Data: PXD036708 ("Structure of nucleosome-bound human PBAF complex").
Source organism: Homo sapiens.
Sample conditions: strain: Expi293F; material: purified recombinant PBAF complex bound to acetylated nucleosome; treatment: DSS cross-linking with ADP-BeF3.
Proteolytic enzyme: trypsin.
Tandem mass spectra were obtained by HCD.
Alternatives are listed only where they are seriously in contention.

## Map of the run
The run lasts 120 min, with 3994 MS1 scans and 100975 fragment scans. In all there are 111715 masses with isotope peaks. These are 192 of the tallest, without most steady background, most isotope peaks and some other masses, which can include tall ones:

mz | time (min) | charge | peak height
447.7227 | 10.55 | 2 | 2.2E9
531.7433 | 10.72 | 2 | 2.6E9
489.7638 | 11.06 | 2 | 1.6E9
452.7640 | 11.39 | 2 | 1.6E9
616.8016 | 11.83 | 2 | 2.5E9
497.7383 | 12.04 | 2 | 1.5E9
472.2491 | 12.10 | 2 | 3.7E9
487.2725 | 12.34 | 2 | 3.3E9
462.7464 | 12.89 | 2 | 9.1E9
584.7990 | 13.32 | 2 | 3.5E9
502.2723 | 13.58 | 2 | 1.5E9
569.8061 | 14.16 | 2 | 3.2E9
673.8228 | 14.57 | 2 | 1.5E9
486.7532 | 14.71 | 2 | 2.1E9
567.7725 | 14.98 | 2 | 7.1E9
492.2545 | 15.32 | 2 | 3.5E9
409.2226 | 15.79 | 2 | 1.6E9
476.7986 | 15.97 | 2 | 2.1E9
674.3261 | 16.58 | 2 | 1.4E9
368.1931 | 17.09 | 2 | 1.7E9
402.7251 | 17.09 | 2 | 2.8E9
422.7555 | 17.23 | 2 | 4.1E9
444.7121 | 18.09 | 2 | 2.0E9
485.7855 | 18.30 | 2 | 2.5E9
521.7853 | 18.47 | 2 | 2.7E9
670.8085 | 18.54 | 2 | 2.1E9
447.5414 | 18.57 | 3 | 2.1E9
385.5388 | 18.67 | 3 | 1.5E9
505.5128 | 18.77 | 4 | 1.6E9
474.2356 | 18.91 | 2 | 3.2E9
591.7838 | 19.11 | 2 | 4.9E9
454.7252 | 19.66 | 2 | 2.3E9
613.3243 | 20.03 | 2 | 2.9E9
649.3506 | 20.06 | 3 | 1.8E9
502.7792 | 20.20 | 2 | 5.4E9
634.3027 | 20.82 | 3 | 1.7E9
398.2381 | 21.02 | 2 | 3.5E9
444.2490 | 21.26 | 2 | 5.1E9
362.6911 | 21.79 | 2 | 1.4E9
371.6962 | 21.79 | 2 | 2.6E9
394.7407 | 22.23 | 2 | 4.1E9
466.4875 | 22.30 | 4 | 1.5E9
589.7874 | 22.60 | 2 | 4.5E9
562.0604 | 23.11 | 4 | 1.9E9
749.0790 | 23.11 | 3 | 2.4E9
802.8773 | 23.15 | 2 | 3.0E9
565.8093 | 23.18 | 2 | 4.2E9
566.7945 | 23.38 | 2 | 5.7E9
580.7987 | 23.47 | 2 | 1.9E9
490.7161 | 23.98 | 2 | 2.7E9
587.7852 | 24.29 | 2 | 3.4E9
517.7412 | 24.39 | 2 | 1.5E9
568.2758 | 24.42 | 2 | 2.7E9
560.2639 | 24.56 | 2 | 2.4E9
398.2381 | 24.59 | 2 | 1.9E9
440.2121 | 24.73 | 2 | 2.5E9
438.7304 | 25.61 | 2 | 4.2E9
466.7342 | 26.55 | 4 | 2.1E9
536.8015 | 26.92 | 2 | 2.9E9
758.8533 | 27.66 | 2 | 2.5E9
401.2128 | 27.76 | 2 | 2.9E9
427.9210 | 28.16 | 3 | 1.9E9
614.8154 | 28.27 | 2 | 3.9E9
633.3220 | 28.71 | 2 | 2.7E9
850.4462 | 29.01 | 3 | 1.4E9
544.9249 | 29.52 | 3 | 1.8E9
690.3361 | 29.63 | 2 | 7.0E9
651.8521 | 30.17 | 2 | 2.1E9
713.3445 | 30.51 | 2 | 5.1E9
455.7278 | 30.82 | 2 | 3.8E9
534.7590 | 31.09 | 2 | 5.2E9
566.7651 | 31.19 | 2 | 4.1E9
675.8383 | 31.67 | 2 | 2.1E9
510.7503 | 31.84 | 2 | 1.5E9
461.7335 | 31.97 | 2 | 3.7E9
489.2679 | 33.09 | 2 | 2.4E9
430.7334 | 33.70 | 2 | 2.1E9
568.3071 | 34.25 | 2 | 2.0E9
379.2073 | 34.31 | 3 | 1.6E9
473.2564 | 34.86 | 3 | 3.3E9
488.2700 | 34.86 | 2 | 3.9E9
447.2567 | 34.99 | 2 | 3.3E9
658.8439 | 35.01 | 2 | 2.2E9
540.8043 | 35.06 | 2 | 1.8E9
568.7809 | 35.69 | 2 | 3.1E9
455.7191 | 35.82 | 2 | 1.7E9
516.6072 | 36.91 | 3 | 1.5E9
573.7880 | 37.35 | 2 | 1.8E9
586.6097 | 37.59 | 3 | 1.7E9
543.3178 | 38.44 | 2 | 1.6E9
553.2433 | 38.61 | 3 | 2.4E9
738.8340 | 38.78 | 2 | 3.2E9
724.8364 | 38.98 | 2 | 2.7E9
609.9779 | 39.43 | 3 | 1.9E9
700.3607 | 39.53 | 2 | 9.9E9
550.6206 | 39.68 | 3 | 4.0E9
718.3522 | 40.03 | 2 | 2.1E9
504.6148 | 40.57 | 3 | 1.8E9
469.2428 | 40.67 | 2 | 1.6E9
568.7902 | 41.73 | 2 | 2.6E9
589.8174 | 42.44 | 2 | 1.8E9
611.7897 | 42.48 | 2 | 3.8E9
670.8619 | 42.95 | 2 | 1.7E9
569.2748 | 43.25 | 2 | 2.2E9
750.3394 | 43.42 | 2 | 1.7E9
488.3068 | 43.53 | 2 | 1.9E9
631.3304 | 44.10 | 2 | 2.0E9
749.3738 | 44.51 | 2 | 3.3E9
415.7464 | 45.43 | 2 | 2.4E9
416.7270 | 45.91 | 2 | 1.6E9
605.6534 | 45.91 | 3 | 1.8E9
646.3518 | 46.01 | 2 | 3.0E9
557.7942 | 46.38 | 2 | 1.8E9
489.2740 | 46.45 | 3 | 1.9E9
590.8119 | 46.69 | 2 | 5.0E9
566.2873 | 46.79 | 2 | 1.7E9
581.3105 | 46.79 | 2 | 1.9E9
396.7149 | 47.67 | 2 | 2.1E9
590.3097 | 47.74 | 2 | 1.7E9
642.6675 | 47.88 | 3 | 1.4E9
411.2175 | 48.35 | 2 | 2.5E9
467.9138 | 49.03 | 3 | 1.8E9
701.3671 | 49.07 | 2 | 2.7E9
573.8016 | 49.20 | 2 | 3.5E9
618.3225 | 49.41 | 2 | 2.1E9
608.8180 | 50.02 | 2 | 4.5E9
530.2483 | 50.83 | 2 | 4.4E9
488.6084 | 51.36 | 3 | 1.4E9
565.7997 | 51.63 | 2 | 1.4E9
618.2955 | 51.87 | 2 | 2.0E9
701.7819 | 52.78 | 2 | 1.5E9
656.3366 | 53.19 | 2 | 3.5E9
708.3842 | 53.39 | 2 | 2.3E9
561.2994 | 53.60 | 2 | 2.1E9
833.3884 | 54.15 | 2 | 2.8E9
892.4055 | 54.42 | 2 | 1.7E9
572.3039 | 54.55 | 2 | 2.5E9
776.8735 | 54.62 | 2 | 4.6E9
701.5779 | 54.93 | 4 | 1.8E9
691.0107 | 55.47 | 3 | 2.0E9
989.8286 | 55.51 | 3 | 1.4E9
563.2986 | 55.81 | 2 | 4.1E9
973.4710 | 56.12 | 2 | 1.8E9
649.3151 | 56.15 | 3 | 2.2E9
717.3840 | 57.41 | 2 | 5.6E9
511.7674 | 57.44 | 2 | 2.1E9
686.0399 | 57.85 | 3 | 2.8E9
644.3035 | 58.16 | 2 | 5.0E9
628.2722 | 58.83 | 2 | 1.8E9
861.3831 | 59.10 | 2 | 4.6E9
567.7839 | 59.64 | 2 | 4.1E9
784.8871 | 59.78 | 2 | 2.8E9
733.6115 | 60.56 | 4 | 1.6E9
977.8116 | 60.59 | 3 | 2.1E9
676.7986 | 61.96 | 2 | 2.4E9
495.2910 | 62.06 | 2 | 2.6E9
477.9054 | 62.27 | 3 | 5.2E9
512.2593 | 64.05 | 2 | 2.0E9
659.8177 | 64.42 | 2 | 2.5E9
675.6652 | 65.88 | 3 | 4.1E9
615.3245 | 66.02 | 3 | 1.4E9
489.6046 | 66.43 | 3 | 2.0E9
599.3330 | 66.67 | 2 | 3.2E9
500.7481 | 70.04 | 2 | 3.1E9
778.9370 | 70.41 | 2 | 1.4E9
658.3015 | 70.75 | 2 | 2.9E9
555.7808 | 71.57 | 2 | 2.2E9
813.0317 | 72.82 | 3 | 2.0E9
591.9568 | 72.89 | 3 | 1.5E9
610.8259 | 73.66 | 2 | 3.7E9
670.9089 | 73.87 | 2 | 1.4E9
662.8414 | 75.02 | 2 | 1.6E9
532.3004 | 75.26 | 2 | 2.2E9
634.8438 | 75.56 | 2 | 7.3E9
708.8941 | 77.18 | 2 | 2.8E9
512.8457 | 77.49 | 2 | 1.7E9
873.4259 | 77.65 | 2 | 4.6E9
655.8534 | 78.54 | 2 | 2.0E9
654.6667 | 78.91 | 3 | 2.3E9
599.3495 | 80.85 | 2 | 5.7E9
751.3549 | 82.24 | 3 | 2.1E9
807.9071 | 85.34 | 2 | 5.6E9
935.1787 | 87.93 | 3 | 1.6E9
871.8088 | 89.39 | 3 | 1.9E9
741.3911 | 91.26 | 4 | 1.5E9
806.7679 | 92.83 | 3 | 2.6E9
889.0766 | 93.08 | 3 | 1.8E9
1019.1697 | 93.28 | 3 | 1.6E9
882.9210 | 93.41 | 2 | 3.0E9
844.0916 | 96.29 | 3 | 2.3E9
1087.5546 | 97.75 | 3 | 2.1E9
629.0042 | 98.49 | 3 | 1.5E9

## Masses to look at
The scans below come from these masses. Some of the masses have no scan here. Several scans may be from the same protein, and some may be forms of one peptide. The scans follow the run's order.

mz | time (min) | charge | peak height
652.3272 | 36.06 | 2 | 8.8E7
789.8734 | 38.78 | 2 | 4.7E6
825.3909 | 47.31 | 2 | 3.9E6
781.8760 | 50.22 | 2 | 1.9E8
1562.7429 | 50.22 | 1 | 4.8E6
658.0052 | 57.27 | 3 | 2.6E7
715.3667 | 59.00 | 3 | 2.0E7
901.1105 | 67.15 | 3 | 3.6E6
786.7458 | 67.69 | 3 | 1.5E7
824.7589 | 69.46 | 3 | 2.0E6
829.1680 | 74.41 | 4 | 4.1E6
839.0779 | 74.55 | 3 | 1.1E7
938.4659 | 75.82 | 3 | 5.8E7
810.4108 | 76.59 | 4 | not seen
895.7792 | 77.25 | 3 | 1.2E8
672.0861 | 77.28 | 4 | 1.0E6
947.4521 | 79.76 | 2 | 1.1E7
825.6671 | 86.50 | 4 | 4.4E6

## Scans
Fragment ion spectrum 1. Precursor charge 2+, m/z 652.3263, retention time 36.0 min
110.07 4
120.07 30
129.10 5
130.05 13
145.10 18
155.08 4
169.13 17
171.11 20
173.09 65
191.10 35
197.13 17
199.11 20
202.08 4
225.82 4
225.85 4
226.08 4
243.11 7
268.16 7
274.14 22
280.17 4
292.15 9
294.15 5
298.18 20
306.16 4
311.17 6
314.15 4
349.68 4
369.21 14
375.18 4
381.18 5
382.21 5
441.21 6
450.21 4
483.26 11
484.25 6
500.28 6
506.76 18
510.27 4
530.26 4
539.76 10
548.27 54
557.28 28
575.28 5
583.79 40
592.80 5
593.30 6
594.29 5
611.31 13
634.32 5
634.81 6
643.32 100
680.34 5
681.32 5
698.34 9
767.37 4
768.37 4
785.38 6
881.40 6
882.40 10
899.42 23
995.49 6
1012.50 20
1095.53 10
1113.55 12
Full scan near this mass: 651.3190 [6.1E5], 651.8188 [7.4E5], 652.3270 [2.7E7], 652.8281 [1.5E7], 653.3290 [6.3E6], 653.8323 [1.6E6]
Assignment: TPVANQSSNLTAT (prob. 0.95)
Fragment annotation:
120.07: y1
169.13: internal PV-CO
171.11: a2
173.09: y2-H2O
191.10: y2
197.13: internal PV
199.11: b2
202.08: internal SN
243.11: internal NQ
268.16: internal PVA
274.14: y3-H2O
280.17: b3-H2O
292.15: y3
298.18: b3
314.15: internal ANQ
369.21: b4
382.21: internal PVAN
483.26: b5
510.27: internal PVANQ
593.30: b6-H2O
594.29: b6-NH3
611.31: b6
643.32: prec-H2O++
680.34: b7-H2O
681.32: b7-NH3
698.34: b7
767.37: b8-H2O
785.38: b8
899.42: b9
995.49: b10-NH3
1012.50: b10
1095.53: b11-H2O
1113.55: b11

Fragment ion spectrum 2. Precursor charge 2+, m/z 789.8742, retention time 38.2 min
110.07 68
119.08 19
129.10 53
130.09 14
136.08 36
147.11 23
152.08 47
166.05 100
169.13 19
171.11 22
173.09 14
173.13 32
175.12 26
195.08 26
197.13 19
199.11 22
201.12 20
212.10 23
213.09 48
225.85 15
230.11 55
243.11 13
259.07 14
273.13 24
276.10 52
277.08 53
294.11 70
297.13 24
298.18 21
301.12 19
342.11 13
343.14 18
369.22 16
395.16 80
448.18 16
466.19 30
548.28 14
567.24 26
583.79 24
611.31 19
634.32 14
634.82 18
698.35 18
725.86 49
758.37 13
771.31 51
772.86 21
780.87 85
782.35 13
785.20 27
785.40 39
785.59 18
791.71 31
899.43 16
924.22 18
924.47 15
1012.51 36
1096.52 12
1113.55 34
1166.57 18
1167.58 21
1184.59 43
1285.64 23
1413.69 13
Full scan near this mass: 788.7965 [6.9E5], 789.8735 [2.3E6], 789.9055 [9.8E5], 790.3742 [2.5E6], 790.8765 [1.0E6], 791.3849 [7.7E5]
Against scan 1, this peptide measures about 275.10 Da heavier. Recurring here: scan 1's b2, b3, b4, b6, b7, b9, b10 and b11. Moved by the same mass: that scan's y1 to 395.16 (y3 here), y2 to 466.19 (y4 here), y3 to 567.24 (y5 here).
Assignment: TPVANQSSNLTATQM[Oxidation] (prob. 0.99)
Fragment annotation:
166.05: y1
169.13: internal PV-CO
171.11: a2
173.09: internal TA
197.13: internal PV
199.11: b2
230.11: y2-CH4SO
243.11: internal NQ
276.10: y2-H2O
277.08: y2-NH3
294.11: y2
298.18: b3
369.22: b4
395.16: y3
448.18: y4-H2O
466.19: y4
567.24: y5
611.31: b6
698.35: b7
780.87: prec-H2O++
899.43: b9
1012.51: b10
1096.52: b11-NH3
1113.55: b11
1167.58: b12-NH3
1184.59: b12
1285.64: b13
1413.69: b14

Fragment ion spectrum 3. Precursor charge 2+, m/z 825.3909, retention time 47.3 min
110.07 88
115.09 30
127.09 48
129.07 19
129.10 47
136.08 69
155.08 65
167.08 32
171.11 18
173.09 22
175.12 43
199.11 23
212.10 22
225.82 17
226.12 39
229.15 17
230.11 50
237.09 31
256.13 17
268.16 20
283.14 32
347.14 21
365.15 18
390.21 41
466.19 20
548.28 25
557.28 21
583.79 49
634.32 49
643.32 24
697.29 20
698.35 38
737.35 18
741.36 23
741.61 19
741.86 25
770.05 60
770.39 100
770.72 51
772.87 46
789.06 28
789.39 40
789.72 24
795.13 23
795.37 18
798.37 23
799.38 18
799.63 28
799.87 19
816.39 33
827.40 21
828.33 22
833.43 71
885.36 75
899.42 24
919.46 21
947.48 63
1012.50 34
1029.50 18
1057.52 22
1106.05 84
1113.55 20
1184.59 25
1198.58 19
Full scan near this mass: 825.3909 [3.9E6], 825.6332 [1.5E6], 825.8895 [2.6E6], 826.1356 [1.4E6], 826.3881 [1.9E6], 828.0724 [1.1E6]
Compared with scan 1, this peptide measures about 346.13 Da heavier. The peaks in common include that scan's b2, b7, b9, b10 and b11. Shifted by that mass: that scan's y1 to 466.19 (y4 here).
Assignment: TPVANQSSNLTATQMS (prob. 0.90)
Fragment annotation:
171.11: a2
199.11: b2
237.09: y2
347.14: y3-H2O
365.15: y3
466.19: y4
698.35: b7
816.39: prec-H2O++
899.42: b9
1012.50: b10
1113.55: b11
1184.59: b12

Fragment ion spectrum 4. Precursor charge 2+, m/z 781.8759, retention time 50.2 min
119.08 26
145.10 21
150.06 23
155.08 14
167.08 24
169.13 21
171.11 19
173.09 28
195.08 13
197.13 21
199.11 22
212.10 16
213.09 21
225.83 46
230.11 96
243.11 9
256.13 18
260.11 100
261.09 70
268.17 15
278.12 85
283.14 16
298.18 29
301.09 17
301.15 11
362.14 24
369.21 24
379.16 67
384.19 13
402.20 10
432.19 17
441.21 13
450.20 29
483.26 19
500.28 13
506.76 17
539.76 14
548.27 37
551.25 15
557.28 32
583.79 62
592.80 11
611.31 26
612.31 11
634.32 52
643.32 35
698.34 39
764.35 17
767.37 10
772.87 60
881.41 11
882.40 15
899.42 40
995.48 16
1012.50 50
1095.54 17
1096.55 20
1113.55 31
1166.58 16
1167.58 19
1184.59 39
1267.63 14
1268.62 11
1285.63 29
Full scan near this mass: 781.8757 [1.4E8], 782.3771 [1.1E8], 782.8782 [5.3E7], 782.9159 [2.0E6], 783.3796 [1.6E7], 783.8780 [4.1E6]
Compared with scan 2, the neutral mass is about 16.00 Da lighter. Recurring here: scan 2's b4, b6, b7, b9, b10, b11, b12 and b13. Shifted by that mass: scan 2's y1 to 150.06, y2 to 278.12, y3 to 379.16, y4 to 450.20, y5 to 551.25.
Assignment: TPVANQSSNLTATQM (prob. 0.90); alternatively PTVANQSSNLTATQM (prob. 0.10)
Fragment annotation (best match):
145.10: internal TA-CO
150.06: y1
155.08: internal TA-H2O
169.13: internal PV-CO
171.11: a2
173.09: internal TA
197.13: internal PV
199.11: b2
212.10: internal TQ-H2O
230.11: internal TQ
243.11: internal NQ
260.11: y2-H2O
261.09: y2-NH3
268.17: internal PVA
278.12: y2
283.14: internal ATQ-H2O
298.18: b3
301.15: internal ATQ
362.14: y3-NH3
369.21: b4
379.16: y3
402.20: internal SSNL
432.19: y4-H2O
450.20: y4
483.26: b5
551.25: y5
611.31: b6
698.34: b7
767.37: b8-H2O
772.87: prec-H2O++
881.41: b9-H2O
882.40: b9-NH3
899.42: b9
995.48: b10-NH3
1012.50: b10
1095.54: b11-H2O
1096.55: b11-H2O isotope
1113.55: b11
1166.58: b12-H2O
1167.58: b12-H2O isotope
1184.59: b12
1267.63: b13-H2O
1268.62: b13-NH3
1285.63: b13

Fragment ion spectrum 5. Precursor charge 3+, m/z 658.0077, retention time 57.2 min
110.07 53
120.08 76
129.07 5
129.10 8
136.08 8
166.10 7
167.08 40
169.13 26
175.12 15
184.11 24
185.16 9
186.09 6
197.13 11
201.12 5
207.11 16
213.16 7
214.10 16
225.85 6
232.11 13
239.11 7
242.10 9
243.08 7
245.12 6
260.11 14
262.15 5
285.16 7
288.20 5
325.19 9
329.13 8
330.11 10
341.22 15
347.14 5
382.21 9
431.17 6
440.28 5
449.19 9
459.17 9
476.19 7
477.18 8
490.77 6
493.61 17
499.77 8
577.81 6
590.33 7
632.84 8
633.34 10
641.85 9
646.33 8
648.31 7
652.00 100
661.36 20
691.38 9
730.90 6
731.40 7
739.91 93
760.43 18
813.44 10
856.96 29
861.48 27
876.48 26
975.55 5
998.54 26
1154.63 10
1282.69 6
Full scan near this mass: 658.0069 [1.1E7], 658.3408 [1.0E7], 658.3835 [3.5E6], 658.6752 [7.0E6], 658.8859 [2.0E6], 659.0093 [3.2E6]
Assignment: QMSFPVQGVHTVAQTVSR (prob. 0.99)
Fragment annotation:
110.07: imm. H
120.08: imm. F
169.13: internal PV-CO
175.12: y1
186.09: internal QG
197.13: internal PV
201.12: internal TV
232.11: a2
239.11: internal HT
242.10: b2-H2O
243.08: b2-NH3
245.12: y2-NH3
260.11: b2
262.15: y2
285.16: internal VQG
325.19: internal PVQ
329.13: b3-H2O
330.11: b3-NH3
347.14: b3
382.21: internal PVQG
476.19: b4-H2O
477.18: b4-NH3
490.77: y9-H2O++
499.77: y9++
577.81: y11++
590.33: y5
632.84: y12-H2O++
633.34: y12-NH3++
641.85: y12++
652.00: prec-H2O+++
661.36: y6
691.38: y13++
730.90: y14-H2O++
731.40: y14-NH3++
739.91: y14++
760.43: y7
813.44: y15++
856.96: y16++
861.48: y8
998.54: y9
1154.63: y11
1282.69: y12

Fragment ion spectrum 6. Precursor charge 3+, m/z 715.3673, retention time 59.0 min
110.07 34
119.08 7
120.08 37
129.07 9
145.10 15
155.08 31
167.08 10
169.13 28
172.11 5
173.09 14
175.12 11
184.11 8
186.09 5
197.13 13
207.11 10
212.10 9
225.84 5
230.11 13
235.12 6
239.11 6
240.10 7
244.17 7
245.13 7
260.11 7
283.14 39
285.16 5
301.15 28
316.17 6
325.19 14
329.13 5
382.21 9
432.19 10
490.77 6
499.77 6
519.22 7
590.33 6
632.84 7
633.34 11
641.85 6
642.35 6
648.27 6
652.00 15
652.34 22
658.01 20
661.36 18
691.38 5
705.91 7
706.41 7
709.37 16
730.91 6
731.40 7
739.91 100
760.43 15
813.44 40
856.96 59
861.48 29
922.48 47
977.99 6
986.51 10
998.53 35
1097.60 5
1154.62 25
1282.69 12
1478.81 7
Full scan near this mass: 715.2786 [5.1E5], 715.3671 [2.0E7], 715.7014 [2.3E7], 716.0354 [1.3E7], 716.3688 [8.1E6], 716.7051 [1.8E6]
Compared with scan 5, this peptide measures about 172.08 Da heavier. The peaks in common include that scan's y9++, y11, y12, y12++, y13++, y14++, y15++ and y16++. Shifted by that mass: scan 5's b2 to 432.19 (b4 here), b3 to 519.22 (b5 here).
Assignment: ATQMSFPVQGVHTVAQTVSR (prob. 0.99)
Fragment annotation:
110.07: imm. H
120.08: imm. F
145.10: a2
155.08: b2-H2O
169.13: internal PV-CO
172.11: y3-H2O++
173.09: b2
175.12: y1
186.09: internal QG
197.13: internal PV
212.10: internal TQ-H2O
230.11: internal TQ
239.11: internal HT
245.13: y2-NH3
260.11: internal QM
283.14: b3-H2O
285.16: internal VQG
301.15: b3
325.19: internal PVQ
382.21: internal PVQG
432.19: b4
490.77: y9-H2O++
499.77: y9++
519.22: b5
590.33: y5
632.84: y12-H2O++
633.34: y12-NH3++
641.85: y12++
642.35: y12++ isotope
648.27: b6-H2O
658.01: y18+++
661.36: y6
691.38: y13++
709.37: prec-H2O+++
730.91: y14-H2O++
731.40: y14-NH3++
739.91: y14++
760.43: y7
813.44: y15++
856.96: y16++
861.48: y8
922.48: y17++
977.99: y18-NH3++
986.51: y18++
998.53: y9
1097.60: y10
1154.62: y11
1282.69: y12
1478.81: y14

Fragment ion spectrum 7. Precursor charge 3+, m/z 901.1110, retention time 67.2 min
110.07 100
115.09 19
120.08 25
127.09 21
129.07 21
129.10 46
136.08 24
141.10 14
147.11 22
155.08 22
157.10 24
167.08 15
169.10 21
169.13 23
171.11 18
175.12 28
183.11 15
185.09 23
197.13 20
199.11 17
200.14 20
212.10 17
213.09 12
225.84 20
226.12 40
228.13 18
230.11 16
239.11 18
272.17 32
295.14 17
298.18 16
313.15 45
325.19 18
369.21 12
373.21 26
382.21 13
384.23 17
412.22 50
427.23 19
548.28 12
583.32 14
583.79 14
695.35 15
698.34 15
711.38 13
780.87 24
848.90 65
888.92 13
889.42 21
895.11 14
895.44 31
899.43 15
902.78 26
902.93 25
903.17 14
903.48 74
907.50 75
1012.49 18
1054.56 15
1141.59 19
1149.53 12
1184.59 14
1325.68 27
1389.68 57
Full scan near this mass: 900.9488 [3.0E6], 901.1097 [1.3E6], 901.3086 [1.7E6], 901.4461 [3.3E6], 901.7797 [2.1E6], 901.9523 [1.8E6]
Compared with scan 2, the neutral mass is about 1122.58 Da heavier. Recurring here: that scan's b2, b3, b4, b7, b9, b10 and b12.
Assignment: TPVANQSSNLTATQM[Oxidation]SFPVQGVHTVA (prob. 0.99)
Fragment annotation:
110.07: imm. H
120.08: imm. F
171.11: a2
199.11: b2
298.18: b3
325.19: internal PVQ
369.21: b4
382.21: internal PVAN
427.23: y4
583.32: y6
698.34: b7
711.38: y7
895.11: prec-H2O+++
895.44: prec-NH3+++
899.43: b9
907.50: y9
1012.49: b10
1054.56: y10
1141.59: y11
1184.59: b12

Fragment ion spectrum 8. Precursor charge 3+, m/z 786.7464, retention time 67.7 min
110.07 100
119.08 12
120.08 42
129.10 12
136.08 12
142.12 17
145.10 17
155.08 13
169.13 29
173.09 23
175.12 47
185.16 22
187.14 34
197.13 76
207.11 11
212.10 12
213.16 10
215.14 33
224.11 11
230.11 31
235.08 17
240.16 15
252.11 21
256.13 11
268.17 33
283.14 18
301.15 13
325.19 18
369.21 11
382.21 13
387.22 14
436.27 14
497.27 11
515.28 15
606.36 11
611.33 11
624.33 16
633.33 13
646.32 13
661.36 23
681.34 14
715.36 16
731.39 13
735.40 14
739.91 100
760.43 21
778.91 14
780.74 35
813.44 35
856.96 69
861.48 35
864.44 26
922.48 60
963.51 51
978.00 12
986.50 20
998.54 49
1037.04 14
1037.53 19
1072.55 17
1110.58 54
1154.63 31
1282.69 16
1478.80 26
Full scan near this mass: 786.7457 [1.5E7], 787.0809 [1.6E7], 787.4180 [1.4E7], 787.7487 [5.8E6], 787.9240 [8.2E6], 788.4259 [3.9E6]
Compared with scan 6, this peptide measures about 214.14 Da heavier. Recurring here: that scan's y11, y12, y14, y14++, y15++, y16++, y17++ and y18++. Moved by the same mass: that scan's b2 to 387.22 (b4 here), b3 to 515.28 (b5 here), b4 to 646.32 (b6 here).
Assignment: LTATQMSFPVQGVHTVAQTVSR (prob. 0.99)
Fragment annotation:
110.07: imm. H
120.08: imm. F
145.10: internal TA-CO
155.08: internal TA-H2O
173.09: internal TA
175.12: y1
187.14: a2
197.13: b2-H2O
212.10: internal TQ-H2O
215.14: b2
230.11: internal TQ
268.17: b3-H2O
283.14: internal ATQ-H2O
301.15: internal ATQ
325.19: internal PVQ
369.21: b4-H2O
382.21: internal PVQG
387.22: b4
497.27: b5-H2O
515.28: b5
633.33: y12-NH3++
646.32: b6
661.36: y6
715.36: y20+++
731.39: y14-NH3++
739.91: y14++
760.43: y7
780.74: prec-H2O+++
813.44: y15++
856.96: y16++
861.48: y8
922.48: y17++
978.00: y18-NH3++
986.50: y18++
998.54: y9
1037.04: y19++
1037.53: y19++ isotope
1072.55: y20++
1154.63: y11
1282.69: y12
1478.80: y14

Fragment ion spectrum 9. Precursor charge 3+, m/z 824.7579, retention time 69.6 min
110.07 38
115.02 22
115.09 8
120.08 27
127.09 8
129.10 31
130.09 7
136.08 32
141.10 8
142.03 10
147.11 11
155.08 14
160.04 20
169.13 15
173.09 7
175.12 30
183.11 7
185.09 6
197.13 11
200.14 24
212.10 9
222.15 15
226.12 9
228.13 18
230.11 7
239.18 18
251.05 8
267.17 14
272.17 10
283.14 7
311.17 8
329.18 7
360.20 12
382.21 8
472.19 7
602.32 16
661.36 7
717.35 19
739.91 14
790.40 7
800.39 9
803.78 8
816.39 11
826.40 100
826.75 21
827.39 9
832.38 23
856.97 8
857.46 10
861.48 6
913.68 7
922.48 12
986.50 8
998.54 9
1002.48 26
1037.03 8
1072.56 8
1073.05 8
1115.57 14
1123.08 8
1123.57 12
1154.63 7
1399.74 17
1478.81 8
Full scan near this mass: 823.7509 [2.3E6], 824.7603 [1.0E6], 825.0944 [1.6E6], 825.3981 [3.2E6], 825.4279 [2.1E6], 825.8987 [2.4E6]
Compared with scan 8, this peptide measures about 114.03 Da heavier. The peaks in common include that scan's y11, y14, y14++, y16++, y17++, y18++, y19++ and y20++. Shifted by that mass: scan 8's b2 to 329.18 (b3 here).
Assignment: NLTATQMSFPVQGVHTVAQTVSR (prob. 0.99)
Fragment annotation:
110.07: imm. H
120.08: imm. F
175.12: y1
200.14: a2
228.13: b2
311.17: b3-H2O
329.18: b3
382.21: b4-H2O
661.36: y6
739.91: y14++
856.97: y16++
861.48: y8
922.48: y17++
986.50: y18++
998.54: y9
1037.03: y19++
1072.56: y20++
1123.08: y21++
1154.63: y11
1478.81: y14

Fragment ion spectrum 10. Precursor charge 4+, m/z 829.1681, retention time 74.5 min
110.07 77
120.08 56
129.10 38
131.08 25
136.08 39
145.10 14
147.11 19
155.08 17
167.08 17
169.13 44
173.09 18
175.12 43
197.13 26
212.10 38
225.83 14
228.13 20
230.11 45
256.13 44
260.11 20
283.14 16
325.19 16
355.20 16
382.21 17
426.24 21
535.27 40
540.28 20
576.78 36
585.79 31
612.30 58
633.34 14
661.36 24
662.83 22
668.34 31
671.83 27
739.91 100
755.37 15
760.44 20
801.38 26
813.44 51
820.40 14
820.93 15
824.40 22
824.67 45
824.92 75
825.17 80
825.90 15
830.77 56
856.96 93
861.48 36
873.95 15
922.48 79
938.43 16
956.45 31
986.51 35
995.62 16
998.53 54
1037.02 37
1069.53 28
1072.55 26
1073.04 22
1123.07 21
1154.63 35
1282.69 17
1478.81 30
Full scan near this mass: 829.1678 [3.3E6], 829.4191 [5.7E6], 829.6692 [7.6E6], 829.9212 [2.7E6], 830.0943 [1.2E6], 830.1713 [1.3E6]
Assignment: [Carbamidomethyl]-TPVANQSSNLTATQMSFPVQGVHTVAQTVSR (prob. 0.35)
Fragment annotation:
110.07: imm. H
120.08: imm. F
131.08: a1
145.10: internal TA-CO
155.08: internal TA-H2O
169.13: internal PV-CO
173.09: internal TA
175.12: y1
197.13: internal PV
212.10: internal TQ-H2O
228.13: a2
230.11: internal TQ
256.13: b2
260.11: internal QM
325.19: internal PVQ
355.20: b3
382.21: internal PVAN
426.24: b4
540.28: b5
633.34: y12-NH3++
661.36: y6
668.34: b6
739.91: y14++
755.37: b7
760.44: y7
813.44: y15++
824.67: prec-H2O++++
824.92: prec-NH3++++
825.17: prec-NH3++++ isotope
856.96: y16++
861.48: y8
922.48: y17++
938.43: b9-H2O
956.45: b9
986.51: y18++
998.53: y9
1037.02: y19++
1069.53: b10
1072.55: y20++
1123.07: y21++
1154.63: y11
1282.69: y12
1478.81: y14

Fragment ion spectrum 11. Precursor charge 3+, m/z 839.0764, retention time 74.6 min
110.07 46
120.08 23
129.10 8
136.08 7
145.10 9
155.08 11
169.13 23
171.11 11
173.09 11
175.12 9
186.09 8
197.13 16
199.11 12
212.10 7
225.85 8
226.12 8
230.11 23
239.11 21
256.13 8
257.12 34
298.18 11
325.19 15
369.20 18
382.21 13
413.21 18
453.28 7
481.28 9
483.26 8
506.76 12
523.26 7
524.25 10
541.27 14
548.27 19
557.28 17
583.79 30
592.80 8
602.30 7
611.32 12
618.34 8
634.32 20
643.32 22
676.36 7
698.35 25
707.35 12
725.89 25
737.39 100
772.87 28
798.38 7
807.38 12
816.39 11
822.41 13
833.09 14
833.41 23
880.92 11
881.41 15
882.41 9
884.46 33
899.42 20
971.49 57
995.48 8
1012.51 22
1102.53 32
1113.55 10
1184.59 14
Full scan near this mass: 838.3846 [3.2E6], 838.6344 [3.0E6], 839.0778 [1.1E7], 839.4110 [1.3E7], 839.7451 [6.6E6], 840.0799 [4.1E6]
Against scan 3, the neutral mass is about 865.44 Da heavier. Recurring here: scan 3's b2, b7, b9, b10, b11 and b12. Moved by the same mass: scan 3's y2 to 1102.53 (y10 here).
Assignment: TPVANQSSNLTATQMSFPVQGVHT (prob. 0.98)
Fragment annotation:
110.07: imm. H
120.08: imm. F
145.10: internal TA-CO
155.08: internal TA-H2O
169.13: internal PV-CO
171.11: a2
173.09: internal TA
186.09: internal AN
197.13: internal PV
199.11: b2
212.10: internal TQ-H2O
230.11: internal TQ
239.11: y2-H2O
257.12: y2
298.18: b3
325.19: internal PVQ
369.20: y7++
382.21: internal PVAN
413.21: y4
481.28: internal PVQGV
483.26: b5
523.26: y5-H2O
524.25: y5-NH3
541.27: y5
611.32: b6
618.34: internal PVQGVH
698.35: b7
737.39: y7
833.41: prec-NH3+++
881.41: b9-H2O
884.46: y8
899.42: b9
971.49: y9
995.48: b10-NH3
1012.51: b10
1102.53: y10
1113.55: b11
1184.59: b12

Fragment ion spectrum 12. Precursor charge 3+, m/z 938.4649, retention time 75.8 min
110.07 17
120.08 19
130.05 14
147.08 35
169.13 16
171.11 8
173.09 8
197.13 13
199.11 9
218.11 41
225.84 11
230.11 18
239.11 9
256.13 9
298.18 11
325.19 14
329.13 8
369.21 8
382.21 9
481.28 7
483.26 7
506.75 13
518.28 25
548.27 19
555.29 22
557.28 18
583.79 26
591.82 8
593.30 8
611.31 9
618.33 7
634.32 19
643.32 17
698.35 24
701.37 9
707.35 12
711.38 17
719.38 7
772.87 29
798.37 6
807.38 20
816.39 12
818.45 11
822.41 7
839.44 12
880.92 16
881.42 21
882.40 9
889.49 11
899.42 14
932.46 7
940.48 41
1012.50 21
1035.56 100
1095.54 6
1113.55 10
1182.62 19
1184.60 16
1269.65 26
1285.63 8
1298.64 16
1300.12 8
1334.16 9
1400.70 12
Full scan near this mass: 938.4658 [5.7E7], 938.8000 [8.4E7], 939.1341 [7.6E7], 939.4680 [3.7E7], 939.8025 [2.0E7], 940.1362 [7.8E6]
Against scan 11, the neutral mass is about 298.17 Da heavier. Shared peaks include scan 11's b3, b5, b6, b7, b9, b10, b11 and b12. Shifted by that mass, divided by the ion's charge: that scan's y2 to 555.29 (y5 here), y4 to 711.38 (y7 here), y5 to 839.44 (y8 here), y7 to 1035.56 (y10 here), y7++ to 518.28 (y10++ here).
Assignment: TPVANQSSNLTATQMSFPVQGVHTVAQ (prob. 0.95)
Fragment annotation:
110.07: imm. H
120.08: imm. F
130.05: y1-NH3
147.08: y1
169.13: internal PV-CO
171.11: a2
173.09: internal TA
197.13: internal PV
199.11: b2
218.11: y2
230.11: internal TQ
239.11: internal HT
298.18: b3
325.19: internal PVQ
369.21: b4
382.21: internal PVAN
481.28: internal PVQGV
483.26: b5
518.28: y10++
555.29: y5
591.82: y11++
593.30: b6-H2O
611.31: b6
618.33: internal PVQGVH
698.35: b7
711.38: y7
822.41: y8-NH3
839.44: y8
881.42: b9-H2O
899.42: b9
932.46: prec-H2O+++
1012.50: b10
1035.56: y10
1095.54: b11-H2O
1113.55: b11
1182.62: y11
1184.60: b12
1269.65: y12
1285.63: b13
1298.64: b25++
1334.16: b26++
1400.70: y13

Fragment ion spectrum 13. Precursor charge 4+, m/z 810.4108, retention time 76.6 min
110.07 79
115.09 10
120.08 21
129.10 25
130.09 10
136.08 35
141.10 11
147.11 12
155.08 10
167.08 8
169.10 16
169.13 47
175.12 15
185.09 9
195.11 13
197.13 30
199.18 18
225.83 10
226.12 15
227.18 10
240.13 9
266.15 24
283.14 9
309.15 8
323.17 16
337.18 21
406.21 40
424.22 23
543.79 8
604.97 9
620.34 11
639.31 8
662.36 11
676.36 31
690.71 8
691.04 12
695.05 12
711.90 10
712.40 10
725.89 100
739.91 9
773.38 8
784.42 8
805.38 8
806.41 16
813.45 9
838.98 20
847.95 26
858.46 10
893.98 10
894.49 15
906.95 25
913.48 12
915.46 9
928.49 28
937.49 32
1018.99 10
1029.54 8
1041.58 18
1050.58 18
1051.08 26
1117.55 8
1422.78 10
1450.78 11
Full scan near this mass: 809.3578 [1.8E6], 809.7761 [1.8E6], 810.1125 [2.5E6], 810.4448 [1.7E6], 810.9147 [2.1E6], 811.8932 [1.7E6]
Assignment: TPVANQSSNLTATQMS[Dehydrated]FPVQGVHTVAQTVSR (prob. 0.35)
Fragment annotation:
110.07: imm. H
120.08: imm. F
175.12: y1
739.91: y14++
813.45: y15++
847.95: y16++
913.48: y17++

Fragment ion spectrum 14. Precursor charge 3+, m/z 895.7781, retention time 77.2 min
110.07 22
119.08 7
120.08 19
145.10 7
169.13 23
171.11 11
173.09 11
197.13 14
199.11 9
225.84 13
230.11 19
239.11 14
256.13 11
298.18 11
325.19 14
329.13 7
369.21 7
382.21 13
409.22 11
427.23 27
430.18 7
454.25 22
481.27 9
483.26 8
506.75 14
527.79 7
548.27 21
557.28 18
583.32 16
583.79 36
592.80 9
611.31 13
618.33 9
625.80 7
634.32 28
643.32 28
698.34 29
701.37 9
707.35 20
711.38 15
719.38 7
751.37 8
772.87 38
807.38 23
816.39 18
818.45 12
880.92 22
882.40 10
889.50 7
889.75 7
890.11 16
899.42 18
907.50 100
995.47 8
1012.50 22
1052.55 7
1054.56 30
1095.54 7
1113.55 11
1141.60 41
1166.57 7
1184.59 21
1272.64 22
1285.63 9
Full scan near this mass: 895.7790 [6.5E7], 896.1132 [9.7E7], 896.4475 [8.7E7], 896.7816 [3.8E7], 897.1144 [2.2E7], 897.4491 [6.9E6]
Compared with scan 7, this peptide measures about 16.00 Da lighter. Shared peaks include scan 7's b10, b12, y4, y6, y7, y9, y10 and y11.
Assignment: TPVANQSSNLTATQMSFPVQGVHTVA (prob. 0.95)
Fragment annotation:
110.07: imm. H
120.08: imm. F
145.10: internal TA-CO
169.13: internal PV-CO
171.11: a2
173.09: internal TA
197.13: internal PV
199.11: b2
230.11: internal TQ
239.11: internal HT
298.18: b3
325.19: internal PVQ
369.21: b4
382.21: internal PVAN
409.22: y4-H2O
427.23: y4
454.25: y9++
481.27: internal PVQGV
527.79: y10++
583.32: y6
611.31: b6
618.33: internal PVQGVH
698.34: b7
711.38: y7
751.37: y14++
882.40: b9-NH3
899.42: b9
907.50: y9
995.47: b10-NH3
1012.50: b10
1054.56: y10
1095.54: b11-H2O
1113.55: b11
1141.60: y11
1166.57: b12-H2O
1184.59: b12
1272.64: y12
1285.63: b13

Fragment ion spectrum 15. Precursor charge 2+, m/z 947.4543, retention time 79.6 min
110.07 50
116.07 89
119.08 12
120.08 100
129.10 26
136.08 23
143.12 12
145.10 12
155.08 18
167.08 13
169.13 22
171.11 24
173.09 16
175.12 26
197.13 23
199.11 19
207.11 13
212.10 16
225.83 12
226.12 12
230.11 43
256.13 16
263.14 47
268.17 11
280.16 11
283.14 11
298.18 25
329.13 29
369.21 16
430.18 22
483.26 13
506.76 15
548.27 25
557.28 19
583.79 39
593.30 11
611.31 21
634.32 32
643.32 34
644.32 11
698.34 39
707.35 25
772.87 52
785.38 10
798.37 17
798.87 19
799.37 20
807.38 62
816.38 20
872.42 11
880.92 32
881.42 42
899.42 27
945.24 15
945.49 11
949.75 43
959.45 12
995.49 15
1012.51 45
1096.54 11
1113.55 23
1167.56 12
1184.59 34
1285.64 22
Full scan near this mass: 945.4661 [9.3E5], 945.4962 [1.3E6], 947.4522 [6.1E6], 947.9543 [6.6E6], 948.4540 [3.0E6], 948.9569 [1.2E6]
Compared with scan 3, the neutral mass is about 244.13 Da heavier. Shared peaks include that scan's b2, b7, b9, b10, b11 and b12.
Assignment: TPVANQSSNLTATQMSFP (prob. 0.98)
Fragment annotation:
116.07: y1
120.08: imm. F
145.10: internal TA-CO
155.08: internal TA-H2O
169.13: internal PV-CO
171.11: a2
173.09: internal TA
197.13: internal PV
199.11: b2
212.10: internal TQ-H2O
230.11: internal TQ
263.14: y2
268.17: internal PVA
280.16: b3-H2O
298.18: b3
369.21: b4
483.26: b5
593.30: b6-H2O
611.31: b6
698.34: b7
785.38: b8
881.42: b9-H2O
899.42: b9
995.49: y9
1012.51: b10
1113.55: b11
1167.56: b12-NH3
1184.59: b12
1285.64: b13

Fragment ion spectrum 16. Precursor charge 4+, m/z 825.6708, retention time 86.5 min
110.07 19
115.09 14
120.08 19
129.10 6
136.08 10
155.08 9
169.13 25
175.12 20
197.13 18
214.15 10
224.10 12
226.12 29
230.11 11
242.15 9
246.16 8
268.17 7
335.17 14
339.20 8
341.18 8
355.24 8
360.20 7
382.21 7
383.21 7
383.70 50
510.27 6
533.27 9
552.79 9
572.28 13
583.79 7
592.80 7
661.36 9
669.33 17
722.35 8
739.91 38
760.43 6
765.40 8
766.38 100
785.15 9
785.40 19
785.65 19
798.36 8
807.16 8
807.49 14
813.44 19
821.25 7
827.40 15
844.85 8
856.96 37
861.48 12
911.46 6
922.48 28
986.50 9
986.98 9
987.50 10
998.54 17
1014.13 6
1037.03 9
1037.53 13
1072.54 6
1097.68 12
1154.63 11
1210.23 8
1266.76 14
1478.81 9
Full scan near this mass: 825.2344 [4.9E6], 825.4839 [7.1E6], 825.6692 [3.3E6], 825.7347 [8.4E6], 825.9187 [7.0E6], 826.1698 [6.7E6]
Assignment: [Carbamyl]-TPVANQSSNLTATQMSFPVQGVHTVAQTVSR (prob. 0.40)
Fragment annotation:
110.07: imm. H
120.08: imm. F
175.12: y1
224.10: b2-H2O
268.17: internal PVA
341.18: b3
382.21: internal PVAN
510.27: internal PVANQ
661.36: y6
739.91: y14++
760.43: y7
813.44: y15++
856.96: y16++
861.48: y8
922.48: y17++
986.50: y18++
998.54: y9
1037.03: y19++
1037.53: y19++ isotope
1072.54: y20++
1154.63: y11
1478.81: y14

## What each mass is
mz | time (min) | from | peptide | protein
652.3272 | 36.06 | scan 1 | TPVANQSSNLTAT | ARID2
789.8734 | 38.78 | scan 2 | TPVANQSSNLTATQM[Oxidation] | ARID2
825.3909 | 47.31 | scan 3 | TPVANQSSNLTATQMS | ARID2
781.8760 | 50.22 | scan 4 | TPVANQSSNLTATQM | ARID2
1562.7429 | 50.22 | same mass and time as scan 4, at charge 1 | TPVANQSSNLTATQM | ARID2
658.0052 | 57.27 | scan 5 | QMSFPVQGVHTVAQTVSR | ARID2
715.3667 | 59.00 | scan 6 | ATQMSFPVQGVHTVAQTVSR | ARID2
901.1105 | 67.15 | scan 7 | TPVANQSSNLTATQM[Oxidation]SFPVQGVHTVA | ARID2
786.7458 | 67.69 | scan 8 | LTATQMSFPVQGVHTVAQTVSR | ARID2
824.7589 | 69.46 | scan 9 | NLTATQMSFPVQGVHTVAQTVSR | ARID2
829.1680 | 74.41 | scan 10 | [Carbamidomethyl]-TPVANQSSNLTATQMSFPVQGVHTVAQTVSR (only a guess) | ARID2, if the peptide is right
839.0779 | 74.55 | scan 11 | TPVANQSSNLTATQMSFPVQGVHT | ARID2
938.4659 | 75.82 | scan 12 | TPVANQSSNLTATQMSFPVQGVHTVAQ | ARID2
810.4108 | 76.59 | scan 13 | TPVANQSSNLTATQMS[Dehydrated]FPVQGVHTVAQTVSR (only a guess) | ARID2, if the peptide is right
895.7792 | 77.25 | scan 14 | TPVANQSSNLTATQMSFPVQGVHTVA | ARID2
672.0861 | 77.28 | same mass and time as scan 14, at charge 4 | TPVANQSSNLTATQMSFPVQGVHTVA | ARID2
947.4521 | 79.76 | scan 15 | TPVANQSSNLTATQMSFP | ARID2
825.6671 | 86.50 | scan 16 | [Carbamyl]-TPVANQSSNLTATQMSFPVQGVHTVAQTVSR (only a guess) | ARID2, if the peptide is right

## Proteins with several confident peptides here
- Scans 1, 2, 3, 4, 5, 6, 7, 8, 9, 11, 12, 14 and 15: 11 peptides of AT-rich interactive domain-containing protein 2 (ARID2, Q68CP9). These scans cover residues 653-683 of its 1835 residues. Scans 10, 13 and 16 may belong here too.